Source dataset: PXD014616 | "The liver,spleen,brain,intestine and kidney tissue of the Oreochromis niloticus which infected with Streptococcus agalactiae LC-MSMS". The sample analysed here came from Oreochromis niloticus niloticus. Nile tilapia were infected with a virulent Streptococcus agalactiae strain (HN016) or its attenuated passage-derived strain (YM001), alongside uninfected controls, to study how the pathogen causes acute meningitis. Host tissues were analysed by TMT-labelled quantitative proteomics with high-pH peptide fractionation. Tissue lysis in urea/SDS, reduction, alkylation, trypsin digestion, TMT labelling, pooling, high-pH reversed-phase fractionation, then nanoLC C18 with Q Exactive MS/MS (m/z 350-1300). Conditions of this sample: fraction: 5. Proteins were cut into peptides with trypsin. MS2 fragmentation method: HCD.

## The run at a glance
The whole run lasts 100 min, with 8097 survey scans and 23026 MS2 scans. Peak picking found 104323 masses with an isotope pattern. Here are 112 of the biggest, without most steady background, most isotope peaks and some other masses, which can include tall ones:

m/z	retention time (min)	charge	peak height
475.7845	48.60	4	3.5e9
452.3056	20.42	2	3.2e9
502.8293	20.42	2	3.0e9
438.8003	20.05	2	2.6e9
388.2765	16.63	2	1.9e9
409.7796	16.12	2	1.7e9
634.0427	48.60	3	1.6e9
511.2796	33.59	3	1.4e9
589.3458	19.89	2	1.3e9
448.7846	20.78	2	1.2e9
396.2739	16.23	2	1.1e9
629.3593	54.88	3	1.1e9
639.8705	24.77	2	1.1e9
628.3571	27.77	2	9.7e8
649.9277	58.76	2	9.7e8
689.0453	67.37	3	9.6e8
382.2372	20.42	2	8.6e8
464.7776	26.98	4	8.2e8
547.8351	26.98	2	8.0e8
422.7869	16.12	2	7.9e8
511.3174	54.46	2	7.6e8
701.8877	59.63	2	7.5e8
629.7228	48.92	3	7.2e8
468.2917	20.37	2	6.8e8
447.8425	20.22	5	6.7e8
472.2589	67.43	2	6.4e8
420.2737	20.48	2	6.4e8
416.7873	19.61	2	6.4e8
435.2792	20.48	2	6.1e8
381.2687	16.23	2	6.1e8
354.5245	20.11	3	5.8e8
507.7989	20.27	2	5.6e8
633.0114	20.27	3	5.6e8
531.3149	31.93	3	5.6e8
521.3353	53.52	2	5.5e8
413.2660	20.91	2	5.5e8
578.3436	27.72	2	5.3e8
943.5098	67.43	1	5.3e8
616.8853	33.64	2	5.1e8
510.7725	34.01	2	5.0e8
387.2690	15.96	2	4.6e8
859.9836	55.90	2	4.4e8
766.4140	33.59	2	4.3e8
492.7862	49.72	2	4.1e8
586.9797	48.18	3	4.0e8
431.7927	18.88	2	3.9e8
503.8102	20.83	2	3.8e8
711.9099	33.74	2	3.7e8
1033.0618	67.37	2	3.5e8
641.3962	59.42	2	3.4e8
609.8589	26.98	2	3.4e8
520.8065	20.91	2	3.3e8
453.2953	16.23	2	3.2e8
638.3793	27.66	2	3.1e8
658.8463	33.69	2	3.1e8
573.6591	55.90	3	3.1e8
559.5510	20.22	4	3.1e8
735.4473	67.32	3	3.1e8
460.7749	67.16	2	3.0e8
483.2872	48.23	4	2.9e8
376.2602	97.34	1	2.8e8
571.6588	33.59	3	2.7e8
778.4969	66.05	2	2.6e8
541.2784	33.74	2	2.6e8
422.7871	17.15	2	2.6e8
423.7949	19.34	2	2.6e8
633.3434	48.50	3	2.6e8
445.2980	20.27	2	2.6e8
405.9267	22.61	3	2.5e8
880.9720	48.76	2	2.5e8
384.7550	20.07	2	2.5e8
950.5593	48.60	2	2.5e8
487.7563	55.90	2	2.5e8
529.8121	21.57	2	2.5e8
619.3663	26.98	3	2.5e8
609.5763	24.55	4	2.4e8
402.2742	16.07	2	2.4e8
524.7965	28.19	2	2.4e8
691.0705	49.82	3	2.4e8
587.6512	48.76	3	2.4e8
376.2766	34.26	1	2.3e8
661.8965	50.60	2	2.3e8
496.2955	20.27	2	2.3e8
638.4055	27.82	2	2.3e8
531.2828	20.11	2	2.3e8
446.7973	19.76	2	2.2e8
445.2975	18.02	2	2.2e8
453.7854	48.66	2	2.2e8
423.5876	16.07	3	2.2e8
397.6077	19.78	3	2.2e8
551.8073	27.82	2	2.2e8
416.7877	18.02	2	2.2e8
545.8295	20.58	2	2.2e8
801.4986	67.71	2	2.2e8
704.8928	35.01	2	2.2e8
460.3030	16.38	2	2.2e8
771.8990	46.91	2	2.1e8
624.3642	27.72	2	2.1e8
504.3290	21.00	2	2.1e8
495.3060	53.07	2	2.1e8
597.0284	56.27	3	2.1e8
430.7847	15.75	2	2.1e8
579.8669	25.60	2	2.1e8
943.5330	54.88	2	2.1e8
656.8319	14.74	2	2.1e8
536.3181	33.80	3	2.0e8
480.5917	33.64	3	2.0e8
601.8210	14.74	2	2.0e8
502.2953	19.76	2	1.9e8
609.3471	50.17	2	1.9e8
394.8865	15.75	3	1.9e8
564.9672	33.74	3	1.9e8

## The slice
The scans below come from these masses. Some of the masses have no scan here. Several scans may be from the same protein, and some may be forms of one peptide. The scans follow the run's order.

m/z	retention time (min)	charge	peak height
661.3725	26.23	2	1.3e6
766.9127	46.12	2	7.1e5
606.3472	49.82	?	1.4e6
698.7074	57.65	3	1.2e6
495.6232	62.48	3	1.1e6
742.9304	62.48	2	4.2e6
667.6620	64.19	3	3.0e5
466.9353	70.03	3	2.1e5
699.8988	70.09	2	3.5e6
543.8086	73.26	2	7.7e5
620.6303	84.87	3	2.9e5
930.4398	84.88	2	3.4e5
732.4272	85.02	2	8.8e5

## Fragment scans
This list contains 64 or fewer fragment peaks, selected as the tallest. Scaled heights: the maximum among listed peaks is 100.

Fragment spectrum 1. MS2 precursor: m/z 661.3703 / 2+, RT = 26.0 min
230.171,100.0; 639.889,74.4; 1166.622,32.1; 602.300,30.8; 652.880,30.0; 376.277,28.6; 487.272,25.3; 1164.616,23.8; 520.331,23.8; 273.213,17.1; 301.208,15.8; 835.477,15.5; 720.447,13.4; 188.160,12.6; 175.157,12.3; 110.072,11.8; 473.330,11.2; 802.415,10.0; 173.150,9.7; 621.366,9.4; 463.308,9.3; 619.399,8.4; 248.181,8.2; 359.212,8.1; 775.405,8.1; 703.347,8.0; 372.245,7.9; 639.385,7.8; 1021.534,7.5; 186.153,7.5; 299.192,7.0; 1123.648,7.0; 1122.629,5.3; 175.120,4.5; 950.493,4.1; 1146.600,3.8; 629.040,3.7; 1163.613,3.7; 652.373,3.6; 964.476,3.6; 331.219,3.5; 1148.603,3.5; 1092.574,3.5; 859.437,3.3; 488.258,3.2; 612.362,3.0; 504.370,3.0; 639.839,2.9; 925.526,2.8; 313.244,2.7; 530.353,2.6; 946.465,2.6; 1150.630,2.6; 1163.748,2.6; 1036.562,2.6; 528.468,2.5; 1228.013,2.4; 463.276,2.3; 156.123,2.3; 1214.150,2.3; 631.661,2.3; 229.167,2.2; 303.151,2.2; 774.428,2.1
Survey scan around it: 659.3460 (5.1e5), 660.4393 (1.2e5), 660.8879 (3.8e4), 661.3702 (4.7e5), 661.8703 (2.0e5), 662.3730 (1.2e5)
Call: [+229.1629]-AADDTVGSK[+229.1629]
Confidence in the match: 99%
Runners-up: none in contention
Protein: F-BAR domain-containing protein (A0A669DTG5)
Assigned peaks:
intact tag 230.171
a1+ 273.213
b1+ 301.208
b2+ 372.245
y1+ 376.277
y2+ 463.308
b3+ 487.272
y3+ 520.331
b4+ 602.300
y4+ 619.399
prec-H2O++ 652.373
b5+ 703.347
y5+ 720.447
b6+ 802.415
y6+ 835.477
b7+ 859.437
b8+ 946.465
y7+ 950.493
y8+ 1021.534

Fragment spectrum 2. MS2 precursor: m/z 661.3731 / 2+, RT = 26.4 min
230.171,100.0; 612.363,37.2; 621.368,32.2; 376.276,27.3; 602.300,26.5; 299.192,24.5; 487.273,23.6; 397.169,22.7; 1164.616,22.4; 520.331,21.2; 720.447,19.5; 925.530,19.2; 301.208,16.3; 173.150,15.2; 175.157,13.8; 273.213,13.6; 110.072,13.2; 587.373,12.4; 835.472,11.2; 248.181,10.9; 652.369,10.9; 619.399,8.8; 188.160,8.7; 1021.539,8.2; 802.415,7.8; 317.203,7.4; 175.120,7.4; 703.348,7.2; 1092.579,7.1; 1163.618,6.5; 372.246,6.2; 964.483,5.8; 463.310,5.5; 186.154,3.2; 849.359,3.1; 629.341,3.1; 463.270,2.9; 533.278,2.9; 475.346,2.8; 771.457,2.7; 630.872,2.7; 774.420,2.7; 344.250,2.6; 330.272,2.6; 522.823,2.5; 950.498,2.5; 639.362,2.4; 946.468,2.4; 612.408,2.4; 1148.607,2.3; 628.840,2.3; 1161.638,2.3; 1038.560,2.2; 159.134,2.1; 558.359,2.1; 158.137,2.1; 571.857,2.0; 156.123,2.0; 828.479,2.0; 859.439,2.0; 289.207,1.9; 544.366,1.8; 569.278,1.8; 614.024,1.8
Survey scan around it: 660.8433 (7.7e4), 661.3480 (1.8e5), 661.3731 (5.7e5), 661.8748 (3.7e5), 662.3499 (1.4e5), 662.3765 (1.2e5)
Same precursor as scan 1 and at about the same time. Shared peaks include scan 1's y1+, y2+, y3+, y4+, y5+, y6+, y7+ and y8+.
Call: [+229.1629]-AADDTVGSK[+229.1629]
Confidence in the match: 99%
Runners-up: none in contention
Protein: F-BAR domain-containing protein (A0A669DTG5)
Assigned peaks:
intact tag 230.171
a1+ 273.213
b1+ 301.208
a2+ 344.250
b2+ 372.246
y1+ 376.276
y2+ 463.310
b3+ 487.273
y3+ 520.331
b4+ 602.300
y4+ 619.399
prec-H2O++ 652.369
b5+ 703.348
y5+ 720.447
a6+ 774.420
b6+ 802.415
y6+ 835.472
b7+ 859.439
b8+ 946.468
y7+ 950.498
y8+ 1021.539

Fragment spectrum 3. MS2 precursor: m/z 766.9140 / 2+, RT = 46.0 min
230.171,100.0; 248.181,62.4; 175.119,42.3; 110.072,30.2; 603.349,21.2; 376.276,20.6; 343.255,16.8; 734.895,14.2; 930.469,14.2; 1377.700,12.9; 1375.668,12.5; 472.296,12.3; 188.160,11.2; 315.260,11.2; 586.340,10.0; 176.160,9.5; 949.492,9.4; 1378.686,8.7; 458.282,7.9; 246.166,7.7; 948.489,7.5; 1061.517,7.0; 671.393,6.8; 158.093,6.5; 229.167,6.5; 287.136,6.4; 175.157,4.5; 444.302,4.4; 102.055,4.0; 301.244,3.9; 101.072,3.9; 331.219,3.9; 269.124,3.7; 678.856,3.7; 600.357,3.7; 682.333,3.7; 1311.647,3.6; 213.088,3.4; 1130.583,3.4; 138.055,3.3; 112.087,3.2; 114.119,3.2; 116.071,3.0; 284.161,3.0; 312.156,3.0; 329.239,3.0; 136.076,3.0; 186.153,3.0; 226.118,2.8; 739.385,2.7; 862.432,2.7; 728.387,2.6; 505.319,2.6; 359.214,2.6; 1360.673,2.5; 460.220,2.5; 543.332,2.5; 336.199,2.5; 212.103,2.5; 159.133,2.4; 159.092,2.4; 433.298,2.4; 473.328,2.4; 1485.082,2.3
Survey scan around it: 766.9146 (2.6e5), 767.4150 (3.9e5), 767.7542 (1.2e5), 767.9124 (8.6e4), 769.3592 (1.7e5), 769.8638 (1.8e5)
Call: [+229.1629]-LEQAGSDLSVER
Confidence in the match: 70%
Runners-up: none in contention
Protein: Dymeclin (DYM, I3JLL2), if the peptide is right
Assigned peaks:
imm. Q 101.072
imm. E 102.055
imm. R-NH3 112.087
y1-NH3+ 158.093
y1+ 175.119
intact tag 230.171
y2-NH3+ 287.136
a1+ 315.260
b1+ 343.255
a2+ 444.302
b2+ 472.296
b3+ 600.357
y5+ 603.349
b4+ 671.393
y8+ 862.432
b7+ 930.469
y10+ 1061.517
b9+ 1130.583

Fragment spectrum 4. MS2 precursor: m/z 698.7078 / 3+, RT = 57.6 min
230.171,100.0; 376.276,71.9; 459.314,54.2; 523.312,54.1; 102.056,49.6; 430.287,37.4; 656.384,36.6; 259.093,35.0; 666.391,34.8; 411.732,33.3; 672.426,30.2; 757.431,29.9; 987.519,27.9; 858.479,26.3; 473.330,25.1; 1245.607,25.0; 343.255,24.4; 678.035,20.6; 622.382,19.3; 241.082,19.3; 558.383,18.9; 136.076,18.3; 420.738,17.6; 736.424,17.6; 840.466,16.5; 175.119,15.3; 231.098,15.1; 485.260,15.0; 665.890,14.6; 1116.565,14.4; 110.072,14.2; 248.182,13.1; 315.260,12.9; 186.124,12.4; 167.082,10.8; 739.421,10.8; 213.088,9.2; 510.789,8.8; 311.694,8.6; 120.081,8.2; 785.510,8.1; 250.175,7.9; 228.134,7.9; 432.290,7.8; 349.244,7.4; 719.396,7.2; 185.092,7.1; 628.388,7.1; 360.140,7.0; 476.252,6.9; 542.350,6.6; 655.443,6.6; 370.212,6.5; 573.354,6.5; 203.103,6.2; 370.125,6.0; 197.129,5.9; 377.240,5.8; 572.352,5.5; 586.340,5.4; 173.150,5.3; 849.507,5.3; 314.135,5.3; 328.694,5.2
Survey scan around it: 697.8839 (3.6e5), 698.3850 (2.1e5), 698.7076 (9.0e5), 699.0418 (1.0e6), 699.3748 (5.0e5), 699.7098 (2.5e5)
Call: [+229.1629]-ISPETTEEELNVM[+15.9949]K[+229.1629]
Confidence in the match: 99%
Runners-up: none in contention
Protein: Zgc:110239 (LOC100705280, A0A669AV73)
Assigned peaks:
imm. E 102.056
intact tag 230.171
y3++ 311.694
int. SPE 314.135
a1+ 315.260
b1+ 343.255
int. TEE 360.140
y1+ 376.276
b2+ 430.287
y2-CH4SO+ 459.314
y2+ 523.312
y3-CH4SO+ 558.383
y3+ 622.382
a4+ 628.388
b4+ 656.384
y4-CH4SO+ 672.426
y4-NH3+ 719.396
y4+ 736.424
b5-H2O+ 739.421
b5+ 757.431
y5-CH4SO+ 785.510
b6-H2O+ 840.466
y5+ 849.507
b6+ 858.479
b7+ 987.519
b8+ 1116.565
b9+ 1245.607

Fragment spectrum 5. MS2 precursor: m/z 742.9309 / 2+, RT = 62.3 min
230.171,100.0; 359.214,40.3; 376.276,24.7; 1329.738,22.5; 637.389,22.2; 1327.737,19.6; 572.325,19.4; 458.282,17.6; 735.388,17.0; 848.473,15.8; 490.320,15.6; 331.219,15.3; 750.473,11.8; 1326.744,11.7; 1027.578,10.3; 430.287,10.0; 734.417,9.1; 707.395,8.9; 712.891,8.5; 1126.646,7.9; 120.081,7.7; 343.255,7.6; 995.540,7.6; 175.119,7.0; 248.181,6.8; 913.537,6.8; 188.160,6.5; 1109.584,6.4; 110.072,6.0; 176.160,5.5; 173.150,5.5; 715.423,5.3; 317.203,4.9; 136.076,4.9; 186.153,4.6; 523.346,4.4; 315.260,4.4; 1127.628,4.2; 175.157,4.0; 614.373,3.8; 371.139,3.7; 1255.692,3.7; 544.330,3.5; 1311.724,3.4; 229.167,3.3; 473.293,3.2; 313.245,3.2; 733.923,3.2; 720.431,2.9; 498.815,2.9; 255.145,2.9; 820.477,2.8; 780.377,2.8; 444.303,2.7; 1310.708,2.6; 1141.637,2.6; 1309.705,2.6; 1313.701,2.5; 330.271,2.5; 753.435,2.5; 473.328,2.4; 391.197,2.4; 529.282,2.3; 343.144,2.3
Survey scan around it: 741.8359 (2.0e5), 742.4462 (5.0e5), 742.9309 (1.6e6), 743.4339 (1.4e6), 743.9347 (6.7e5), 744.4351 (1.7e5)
Call: [+229.1629]-EVNYLFNK[+229.1629]
Confidence in the match: 99%
Runners-up: none in contention
Protein: Hypoxia up-regulated protein 1 (HYOU1, A0A669BHA9)
Assigned peaks:
imm. F 120.081
imm. Y 136.076
intact tag 230.171
a1+ 331.219
b1+ 359.214
y1+ 376.276
int. NYL 391.197
a2+ 430.287
b2+ 458.282
y2-NH3+ 473.293
y2+ 490.320
a3+ 544.330
b3+ 572.325
y3+ 637.389
a4+ 707.395
prec-H2O++ 733.923
prec-NH3++ 734.417
b4+ 735.388
y4+ 750.473
a5+ 820.477
b5+ 848.473
y5+ 913.537
b6+ 995.540
y6+ 1027.578
b7+ 1109.584
y7+ 1126.646

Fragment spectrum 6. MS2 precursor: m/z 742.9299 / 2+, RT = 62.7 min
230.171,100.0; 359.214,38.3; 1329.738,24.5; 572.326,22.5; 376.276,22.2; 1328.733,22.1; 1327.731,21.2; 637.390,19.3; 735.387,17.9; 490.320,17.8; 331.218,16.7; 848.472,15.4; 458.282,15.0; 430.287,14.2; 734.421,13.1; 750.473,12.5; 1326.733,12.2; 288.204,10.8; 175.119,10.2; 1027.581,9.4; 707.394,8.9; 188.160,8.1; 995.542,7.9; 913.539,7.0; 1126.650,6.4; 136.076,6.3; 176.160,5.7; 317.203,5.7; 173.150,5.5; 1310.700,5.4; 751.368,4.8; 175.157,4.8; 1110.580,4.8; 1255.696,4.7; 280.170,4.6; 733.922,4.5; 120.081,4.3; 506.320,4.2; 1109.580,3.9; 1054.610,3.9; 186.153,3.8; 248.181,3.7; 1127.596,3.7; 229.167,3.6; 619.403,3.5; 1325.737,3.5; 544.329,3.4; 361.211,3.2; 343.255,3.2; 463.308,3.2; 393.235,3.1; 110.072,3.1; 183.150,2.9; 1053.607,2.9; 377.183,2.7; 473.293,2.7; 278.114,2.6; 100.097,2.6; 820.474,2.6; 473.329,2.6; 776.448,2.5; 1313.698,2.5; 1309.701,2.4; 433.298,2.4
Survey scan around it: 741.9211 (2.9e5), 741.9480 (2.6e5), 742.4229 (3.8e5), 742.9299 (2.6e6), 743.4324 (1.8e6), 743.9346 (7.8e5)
Same precursor as scan 5 and at about the same time. Recurring here: scan 5's b7+, y1+, y2+, y3+, y4+, y5+, y6+ and y7+.
Call: [+229.1629]-EVNYLFNK[+229.1629]
Confidence in the match: 99%
Runners-up: none in contention
Protein: Hypoxia up-regulated protein 1 (HYOU1, A0A669BHA9)
Assigned peaks:
imm. F 120.081
imm. Y 136.076
intact tag 230.171
int. NY 278.114
a1+ 331.218
b1+ 359.214
y1+ 376.276
int. VNY 377.183
a2+ 430.287
b2+ 458.282
y2-NH3+ 473.293
y2+ 490.320
a3+ 544.329
b3+ 572.326
y3+ 637.390
a4+ 707.394
prec-H2O++ 733.922
prec-NH3++ 734.421
b4+ 735.387
y4+ 750.473
a5+ 820.474
b5+ 848.472
y5+ 913.539
b6+ 995.542
y6+ 1027.581
b7+ 1109.580
b7+ iso1 1110.580
y7+ 1126.650

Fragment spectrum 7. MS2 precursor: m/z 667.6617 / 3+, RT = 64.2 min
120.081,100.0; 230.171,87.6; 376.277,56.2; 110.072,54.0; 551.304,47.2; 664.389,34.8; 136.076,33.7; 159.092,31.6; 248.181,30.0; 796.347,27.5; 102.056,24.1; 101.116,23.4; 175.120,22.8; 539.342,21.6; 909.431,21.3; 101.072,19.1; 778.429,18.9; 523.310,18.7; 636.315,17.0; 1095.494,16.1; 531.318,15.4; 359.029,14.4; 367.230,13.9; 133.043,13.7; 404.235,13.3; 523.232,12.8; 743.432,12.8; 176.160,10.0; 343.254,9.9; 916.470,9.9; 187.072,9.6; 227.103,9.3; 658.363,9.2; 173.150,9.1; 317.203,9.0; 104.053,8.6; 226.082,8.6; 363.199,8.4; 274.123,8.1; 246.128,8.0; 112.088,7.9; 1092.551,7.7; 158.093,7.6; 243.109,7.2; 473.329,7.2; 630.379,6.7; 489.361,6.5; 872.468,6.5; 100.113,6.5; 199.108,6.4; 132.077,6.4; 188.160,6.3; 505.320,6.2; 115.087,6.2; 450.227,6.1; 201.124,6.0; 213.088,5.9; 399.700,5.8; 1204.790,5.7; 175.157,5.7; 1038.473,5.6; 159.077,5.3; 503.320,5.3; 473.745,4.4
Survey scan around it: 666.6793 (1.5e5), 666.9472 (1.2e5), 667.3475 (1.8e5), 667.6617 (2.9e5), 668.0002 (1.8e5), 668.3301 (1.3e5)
Call: [+229.1629]-SSFLNQGEIC[+57.0215]LC[+57.0215]TSR
Confidence in the match: 99%
Runners-up: none in contention
Protein: 2-aminomuconic semialdehyde dehydrogenase (ALDH8A1, I3IVE4)
Assigned peaks:
imm. Q 101.072
imm. E 102.056
imm. R-NH3 112.088
imm. F 120.081
imm. C(cam) 133.043
y1-NH3+ 158.093
y1+ 175.120
intact tag 230.171
b1+ 317.203
y3+ 363.199
b2+ 404.235
y4+ 523.232
a3+ 523.310
b3+ 551.304
y5+ 636.315
b4+ 664.389
b5+ 778.429
y6+ 796.347
y7+ 909.431
y8+ 1038.473
b8+ 1092.551
y9+ 1095.494

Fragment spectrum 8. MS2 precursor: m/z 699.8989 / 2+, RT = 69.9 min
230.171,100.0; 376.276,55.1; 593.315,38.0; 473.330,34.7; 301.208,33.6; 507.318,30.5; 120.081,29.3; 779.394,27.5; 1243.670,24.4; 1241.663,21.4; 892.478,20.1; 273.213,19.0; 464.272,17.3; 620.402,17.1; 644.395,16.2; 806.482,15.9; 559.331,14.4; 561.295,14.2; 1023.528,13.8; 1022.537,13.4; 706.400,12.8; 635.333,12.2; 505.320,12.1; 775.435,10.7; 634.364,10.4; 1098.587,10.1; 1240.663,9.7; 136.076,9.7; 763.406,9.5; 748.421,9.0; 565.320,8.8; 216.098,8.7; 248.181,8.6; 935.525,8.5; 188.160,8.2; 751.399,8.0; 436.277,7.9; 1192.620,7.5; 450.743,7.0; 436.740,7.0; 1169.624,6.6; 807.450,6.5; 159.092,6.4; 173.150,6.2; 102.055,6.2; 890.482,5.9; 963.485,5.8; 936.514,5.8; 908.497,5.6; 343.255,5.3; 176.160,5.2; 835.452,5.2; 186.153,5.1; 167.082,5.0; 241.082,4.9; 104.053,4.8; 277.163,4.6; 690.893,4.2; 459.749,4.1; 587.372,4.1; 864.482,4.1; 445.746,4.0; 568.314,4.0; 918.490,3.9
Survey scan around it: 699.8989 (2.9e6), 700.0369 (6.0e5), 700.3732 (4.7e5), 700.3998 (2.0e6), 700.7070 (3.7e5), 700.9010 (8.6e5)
Call: [+229.1629]-AYEWIMK[+229.1629]
Confidence in the match: 99%
Runners-up: none in contention
Protein: Zgc:110239 (LOC100705280, A0A669AV73)
Assigned peaks:
imm. E 102.055
imm. M 104.053
imm. Y 136.076
imm. W 159.092
intact tag 230.171
a1+ 273.213
b1+ 301.208
y1+ 376.276
a2+ 436.277
y5-NH3++ 459.749
b2+ 464.272
y2+ 507.318
a3+ 565.320
b3+ 593.315
y3+ 620.402
prec-H2O++ 690.893
a4+ 751.399
b4+ 779.394
y4+ 806.482
a5+ 864.482
b5+ 892.478
y5-NH3+ 918.490
y5+ 935.525
b6+ 1023.528
y6+ 1098.587
Likely also present: [+229.1629]-ISEFTTNLAEEEEK[+229.1629], 3+, precursor 700.04. Ions: y2+ 505.320, b3+ 559.331, y3+ 634.364, b4+ 706.400, y4+ 763.406, b5+ 807.450, b6+ 908.497, y6+ 963.485, b7+ 1022.537

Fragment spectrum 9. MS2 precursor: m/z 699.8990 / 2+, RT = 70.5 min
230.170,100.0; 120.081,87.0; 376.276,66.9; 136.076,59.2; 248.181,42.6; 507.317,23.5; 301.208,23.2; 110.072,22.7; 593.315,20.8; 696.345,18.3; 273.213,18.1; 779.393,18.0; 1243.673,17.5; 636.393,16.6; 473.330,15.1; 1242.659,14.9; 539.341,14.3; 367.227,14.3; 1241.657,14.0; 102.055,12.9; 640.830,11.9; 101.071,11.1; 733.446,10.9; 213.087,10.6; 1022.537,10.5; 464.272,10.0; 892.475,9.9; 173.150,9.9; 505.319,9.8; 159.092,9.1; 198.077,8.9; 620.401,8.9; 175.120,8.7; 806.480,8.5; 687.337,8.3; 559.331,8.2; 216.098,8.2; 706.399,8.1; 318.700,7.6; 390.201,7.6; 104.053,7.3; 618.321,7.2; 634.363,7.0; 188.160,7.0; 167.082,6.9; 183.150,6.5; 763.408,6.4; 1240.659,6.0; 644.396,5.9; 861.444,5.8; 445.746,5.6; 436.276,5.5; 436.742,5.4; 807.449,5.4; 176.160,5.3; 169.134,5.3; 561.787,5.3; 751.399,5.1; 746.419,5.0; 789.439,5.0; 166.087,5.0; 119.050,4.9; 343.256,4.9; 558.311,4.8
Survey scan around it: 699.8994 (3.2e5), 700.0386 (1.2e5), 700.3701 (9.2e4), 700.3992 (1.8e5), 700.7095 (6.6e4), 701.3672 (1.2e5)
Same precursor as scan 8. Shared peaks include that scan's b2+, b3+, b4+, b5+, y1+, y2+, y3+ and y4+.
Call: [+229.1629]-AYEWIMK[+229.1629]
Confidence in the match: 99%
Runners-up: none in contention
Protein: Zgc:110239 (LOC100705280, A0A669AV73)
Assigned peaks:
imm. E 102.055
imm. M 104.053
imm. Y 136.076
imm. W 159.092
intact tag 230.170
a1+ 273.213
b1+ 301.208
y1+ 376.276
a2+ 436.276
b2+ 464.272
y2+ 507.317
b3+ 593.315
y3+ 620.401
a4+ 751.399
b4+ 779.393
y4+ 806.480
b5+ 892.475

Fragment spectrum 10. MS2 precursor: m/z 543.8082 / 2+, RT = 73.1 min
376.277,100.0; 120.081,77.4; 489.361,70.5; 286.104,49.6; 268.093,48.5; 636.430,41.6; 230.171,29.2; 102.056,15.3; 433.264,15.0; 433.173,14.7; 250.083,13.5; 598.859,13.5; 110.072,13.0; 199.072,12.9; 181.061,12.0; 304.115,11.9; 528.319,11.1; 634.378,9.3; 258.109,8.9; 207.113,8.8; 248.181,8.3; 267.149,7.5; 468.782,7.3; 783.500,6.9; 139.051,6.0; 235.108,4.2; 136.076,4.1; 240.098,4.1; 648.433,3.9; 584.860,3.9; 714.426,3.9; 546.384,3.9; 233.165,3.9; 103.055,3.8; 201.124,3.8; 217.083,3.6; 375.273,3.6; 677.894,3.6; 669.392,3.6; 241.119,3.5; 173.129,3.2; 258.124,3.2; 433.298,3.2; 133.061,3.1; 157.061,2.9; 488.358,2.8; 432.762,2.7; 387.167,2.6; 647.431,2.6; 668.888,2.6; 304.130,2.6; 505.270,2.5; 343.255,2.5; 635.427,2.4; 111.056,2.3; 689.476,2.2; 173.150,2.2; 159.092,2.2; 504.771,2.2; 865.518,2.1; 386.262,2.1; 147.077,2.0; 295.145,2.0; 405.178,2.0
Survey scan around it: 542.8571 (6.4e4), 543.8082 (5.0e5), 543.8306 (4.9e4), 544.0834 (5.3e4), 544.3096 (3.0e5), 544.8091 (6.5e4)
Call: [+42.0106]-SSSFFLK[+229.1629]
Confidence in the match: 95%
Runners-up: none in contention
Protein: Hypoxia up-regulated protein 1 (HYOU1, A0A669BHA9)
Assigned peaks:
a1+ 102.056
imm. F 120.081
b2-H2O+ 199.072
int. SF-CO 207.113
b2+ 217.083
intact tag 230.171
int. SF 235.108
int. FF-CO 267.149
b3-H2O+ 286.104
int. FF 295.145
b3+ 304.115
y1+ 376.277
b4-H2O+ 433.173
y2+ 489.361
y3+ 636.430
y4+ 783.500

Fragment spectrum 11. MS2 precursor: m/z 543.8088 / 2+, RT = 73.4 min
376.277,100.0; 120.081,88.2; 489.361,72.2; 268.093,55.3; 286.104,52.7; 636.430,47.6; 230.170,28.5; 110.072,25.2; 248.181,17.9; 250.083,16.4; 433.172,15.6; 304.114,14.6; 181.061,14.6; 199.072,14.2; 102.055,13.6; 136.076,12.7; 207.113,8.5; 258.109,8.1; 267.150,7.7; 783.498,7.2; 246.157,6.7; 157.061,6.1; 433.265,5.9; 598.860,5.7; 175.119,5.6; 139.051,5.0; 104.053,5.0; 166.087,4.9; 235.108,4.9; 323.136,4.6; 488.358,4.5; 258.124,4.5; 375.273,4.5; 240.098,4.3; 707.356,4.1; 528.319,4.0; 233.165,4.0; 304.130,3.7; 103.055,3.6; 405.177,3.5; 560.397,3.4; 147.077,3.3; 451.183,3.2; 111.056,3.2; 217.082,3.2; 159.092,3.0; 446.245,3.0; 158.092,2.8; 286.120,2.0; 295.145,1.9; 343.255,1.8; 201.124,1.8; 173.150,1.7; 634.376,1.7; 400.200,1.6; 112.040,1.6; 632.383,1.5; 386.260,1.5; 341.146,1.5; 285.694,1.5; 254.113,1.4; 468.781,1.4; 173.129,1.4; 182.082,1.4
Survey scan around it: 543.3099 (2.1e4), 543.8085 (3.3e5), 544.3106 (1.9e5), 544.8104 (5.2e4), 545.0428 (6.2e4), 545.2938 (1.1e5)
The same precursor as scan 10 and at about the same time. Shared peaks include scan 10's b2+, b3+, y1+, y2+, y3+ and y4+.
Call: [+42.0106]-SSSFFLK[+229.1629]
Confidence in the match: 90%
Runners-up: none in contention
Protein: Hypoxia up-regulated protein 1 (HYOU1, A0A669BHA9)
Assigned peaks:
a1+ 102.055
imm. F 120.081
b2-H2O+ 199.072
int. SF-CO 207.113
b2+ 217.082
intact tag 230.170
int. SF 235.108
int. FF-CO 267.150
b3-H2O+ 286.104
int. FF 295.145
b3+ 304.114
y1+ 376.277
b4-H2O+ 433.172
b4+ 451.183
y2+ 489.361
y3+ 636.430
y4+ 783.498

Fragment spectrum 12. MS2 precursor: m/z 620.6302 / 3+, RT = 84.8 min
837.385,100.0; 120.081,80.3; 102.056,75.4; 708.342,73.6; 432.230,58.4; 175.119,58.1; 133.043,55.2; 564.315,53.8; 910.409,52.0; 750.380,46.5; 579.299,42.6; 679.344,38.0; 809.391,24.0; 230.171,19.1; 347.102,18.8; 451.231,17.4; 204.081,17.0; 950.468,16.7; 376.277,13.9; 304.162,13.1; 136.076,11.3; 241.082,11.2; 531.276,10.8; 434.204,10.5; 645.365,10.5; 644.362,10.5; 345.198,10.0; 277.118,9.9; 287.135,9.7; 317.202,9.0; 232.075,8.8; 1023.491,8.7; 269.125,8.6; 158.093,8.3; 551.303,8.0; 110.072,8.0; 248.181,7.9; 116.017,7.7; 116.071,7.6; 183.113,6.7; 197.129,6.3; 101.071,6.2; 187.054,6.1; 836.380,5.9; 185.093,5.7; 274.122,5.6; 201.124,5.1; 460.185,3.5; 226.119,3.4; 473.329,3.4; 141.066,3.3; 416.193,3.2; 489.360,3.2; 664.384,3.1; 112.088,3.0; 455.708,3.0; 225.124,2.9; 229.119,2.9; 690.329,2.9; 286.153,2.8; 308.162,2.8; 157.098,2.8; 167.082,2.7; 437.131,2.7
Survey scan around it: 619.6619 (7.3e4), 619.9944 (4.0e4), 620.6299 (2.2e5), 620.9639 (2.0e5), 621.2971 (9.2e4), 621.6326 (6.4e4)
Call: [+229.1629]-SDFEELC[+57.0215]ADLFER
Confidence in the match: 99%
Runners-up: none in contention
Protein: Hypoxia up-regulated protein 1 (HYOU1, A0A669BHA9)
Assigned peaks:
imm. E 102.056
imm. R-NH3 112.088
imm. F 120.081
imm. C(cam) 133.043
y1-NH3+ 158.093
y1+ 175.119
int. DL-CO 201.124
int. C[+57.0215]A-CO 204.081
y3++ 226.119
int. DL 229.119
intact tag 230.171
int. C[+57.0215]A 232.075
int. LC[+57.0215] 274.122
int. FE 277.118
y2-H2O+ 286.153
y2-NH3+ 287.135
y2+ 304.162
b1+ 317.202
int. C[+57.0215]AD 347.102
b2+ 432.230
y3-NH3+ 434.204
y3+ 451.231
y7++ 455.708
int. LC[+57.0215]AD 460.185
a3+ 551.303
y4+ 564.315
b3+ 579.299
y5+ 679.344
b4-H2O+ 690.329
b4+ 708.342
y6+ 750.380
a5+ 809.391
b5+ 837.385
y7+ 910.409
b6+ 950.468
y8+ 1023.491

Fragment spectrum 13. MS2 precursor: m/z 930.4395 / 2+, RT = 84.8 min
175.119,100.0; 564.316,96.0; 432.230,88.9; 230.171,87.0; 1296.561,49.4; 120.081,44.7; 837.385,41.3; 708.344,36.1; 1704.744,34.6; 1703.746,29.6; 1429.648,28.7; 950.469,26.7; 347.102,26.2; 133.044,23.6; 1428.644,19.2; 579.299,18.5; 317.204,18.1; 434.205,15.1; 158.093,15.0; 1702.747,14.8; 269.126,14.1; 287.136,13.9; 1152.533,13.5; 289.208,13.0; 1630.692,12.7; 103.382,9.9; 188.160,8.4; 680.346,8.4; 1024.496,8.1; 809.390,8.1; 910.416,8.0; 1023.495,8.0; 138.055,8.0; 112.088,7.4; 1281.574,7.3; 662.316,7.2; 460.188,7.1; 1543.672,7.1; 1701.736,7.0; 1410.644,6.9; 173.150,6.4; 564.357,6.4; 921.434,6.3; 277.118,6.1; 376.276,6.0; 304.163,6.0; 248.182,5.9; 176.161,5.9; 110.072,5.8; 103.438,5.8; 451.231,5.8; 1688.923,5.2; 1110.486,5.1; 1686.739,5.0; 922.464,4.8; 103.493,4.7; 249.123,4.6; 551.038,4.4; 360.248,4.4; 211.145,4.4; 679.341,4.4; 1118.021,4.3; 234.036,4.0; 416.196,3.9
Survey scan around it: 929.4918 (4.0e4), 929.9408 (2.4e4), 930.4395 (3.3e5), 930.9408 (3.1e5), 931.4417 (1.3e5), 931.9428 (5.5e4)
Same neutral mass as scan 12, at another charge and at about the same time. The peaks in common include scan 12's b6+, y1+, y2+, y3+, y4+, y5+, y7+ and y8+.
Call: [+229.1629]-SDFEELC[+57.0215]ADLFER
Confidence in the match: 99%
Runners-up: none in contention
Protein: Hypoxia up-regulated protein 1 (HYOU1, A0A669BHA9)
Assigned peaks:
imm. R-NH3 112.088
imm. F 120.081
imm. C(cam) 133.044
y1-NH3+ 158.093
y1+ 175.119
intact tag 230.171
int. FE-CO 249.123
int. FE 277.118
y2-NH3+ 287.136
a1+ 289.208
y2+ 304.163
b1+ 317.204
int. C[+57.0215]AD 347.102
b2+ 432.230
y3-NH3+ 434.205
y3+ 451.231
int. LC[+57.0215]AD 460.188
y4+ 564.316
b3+ 579.299
y5-NH3+ 662.316
y5+ 679.341
a4+ 680.346
b4+ 708.344
a5+ 809.390
b5+ 837.385
y7+ 910.416
prec-H2O++ 921.434
b6+ 950.469
y8+ 1023.495
y8+ iso1 1024.496
b7+ 1110.486
y9+ 1152.533
y10+ 1281.574
b9+ 1296.561
y11-H2O+ 1410.644
y11+ 1428.644
y11+ iso1 1429.648
y12+ 1543.672

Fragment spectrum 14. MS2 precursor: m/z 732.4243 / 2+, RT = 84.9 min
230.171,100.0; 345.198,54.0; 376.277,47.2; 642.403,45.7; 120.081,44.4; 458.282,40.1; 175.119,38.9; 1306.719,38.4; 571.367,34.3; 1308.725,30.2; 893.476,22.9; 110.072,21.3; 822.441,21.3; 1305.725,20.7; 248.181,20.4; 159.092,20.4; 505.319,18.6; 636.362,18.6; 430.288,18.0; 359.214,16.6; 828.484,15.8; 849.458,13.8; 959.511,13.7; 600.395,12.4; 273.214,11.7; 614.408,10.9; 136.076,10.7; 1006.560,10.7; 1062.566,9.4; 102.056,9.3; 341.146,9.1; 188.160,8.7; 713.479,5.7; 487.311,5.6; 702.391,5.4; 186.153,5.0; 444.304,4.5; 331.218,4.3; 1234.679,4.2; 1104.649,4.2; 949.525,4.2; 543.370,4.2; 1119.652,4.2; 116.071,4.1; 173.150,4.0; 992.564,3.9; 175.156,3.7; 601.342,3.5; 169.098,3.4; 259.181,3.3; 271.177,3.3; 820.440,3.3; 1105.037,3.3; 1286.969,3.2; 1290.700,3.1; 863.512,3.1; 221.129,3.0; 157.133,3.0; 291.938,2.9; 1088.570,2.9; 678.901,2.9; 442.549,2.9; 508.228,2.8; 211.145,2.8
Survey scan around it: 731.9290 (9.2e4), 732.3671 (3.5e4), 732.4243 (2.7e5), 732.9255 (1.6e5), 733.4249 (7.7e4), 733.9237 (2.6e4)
Call: [+229.1629]-DLLAWMEK[+229.1629]
Confidence in the match: 99%
Runners-up: none in contention
Protein: F-BAR domain-containing protein (A0A669DTG5)
Assigned peaks:
imm. E 102.056
imm. W 159.092
intact tag 230.171
b1+ 345.198
y1+ 376.277
a2+ 430.288
b2+ 458.282
y2-H2O+ 487.311
y2+ 505.319
a3+ 543.370
b3+ 571.367
a4+ 614.408
y3+ 636.362
b4+ 642.403
y4+ 822.441
b5+ 828.484
y5+ 893.476
y6+ 1006.560
b7+ 1088.570
y7+ 1119.652

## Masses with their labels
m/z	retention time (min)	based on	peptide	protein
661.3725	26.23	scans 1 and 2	[+229.1629]-AADDTVGSK[+229.1629]	F-BAR domain-containing protein (A0A669DTG5)
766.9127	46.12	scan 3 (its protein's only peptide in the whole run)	[+229.1629]-LEQAGSDLSVER (uncertain)	DYM, if the peptide is right (rests on one peptide)
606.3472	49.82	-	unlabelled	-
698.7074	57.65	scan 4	[+229.1629]-ISPETTEEELNVM[+15.9949]K[+229.1629]	Zgc:110239 (A0A669AV73)
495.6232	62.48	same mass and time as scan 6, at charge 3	[+229.1629]-EVNYLFNK[+229.1629]	HYOU1
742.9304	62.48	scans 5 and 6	[+229.1629]-EVNYLFNK[+229.1629]	HYOU1
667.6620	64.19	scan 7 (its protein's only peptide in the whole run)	[+229.1629]-SSFLNQGEIC[+57.0215]LC[+57.0215]TSR	ALDH8A1 (rests on one peptide)
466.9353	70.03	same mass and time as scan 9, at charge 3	[+229.1629]-AYEWIMK[+229.1629]	Zgc:110239 (A0A669AV73)
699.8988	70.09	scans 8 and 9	[+229.1629]-AYEWIMK[+229.1629]	Zgc:110239 (A0A669AV73)
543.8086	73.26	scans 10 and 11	[+42.0106]-SSSFFLK[+229.1629]	HYOU1
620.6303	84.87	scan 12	[+229.1629]-SDFEELC[+57.0215]ADLFER	HYOU1
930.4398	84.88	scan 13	[+229.1629]-SDFEELC[+57.0215]ADLFER	HYOU1
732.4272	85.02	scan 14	[+229.1629]-DLLAWMEK[+229.1629]	F-BAR domain-containing protein (A0A669DTG5)

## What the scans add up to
- Scans 1, 2 and 14: 2 peptides of F-BAR domain-containing protein (A0A669DTG5). These scans cover residues 66-73 and 190-198 of its 264 residues.
- Scans 4, 8 and 9: 2 peptides of Zgc:110239 (LOC100705280, A0A669AV73). These scans cover residues 86-99 and 404-410 of its 551 residues.
- Scans 5, 6, 10, 11, 12 and 13: 3 peptides of Hypoxia up-regulated protein 1 (HYOU1, A0A669BHA9). These scans cover residues 338-350, 811-817 and 881-888 of its 979 residues.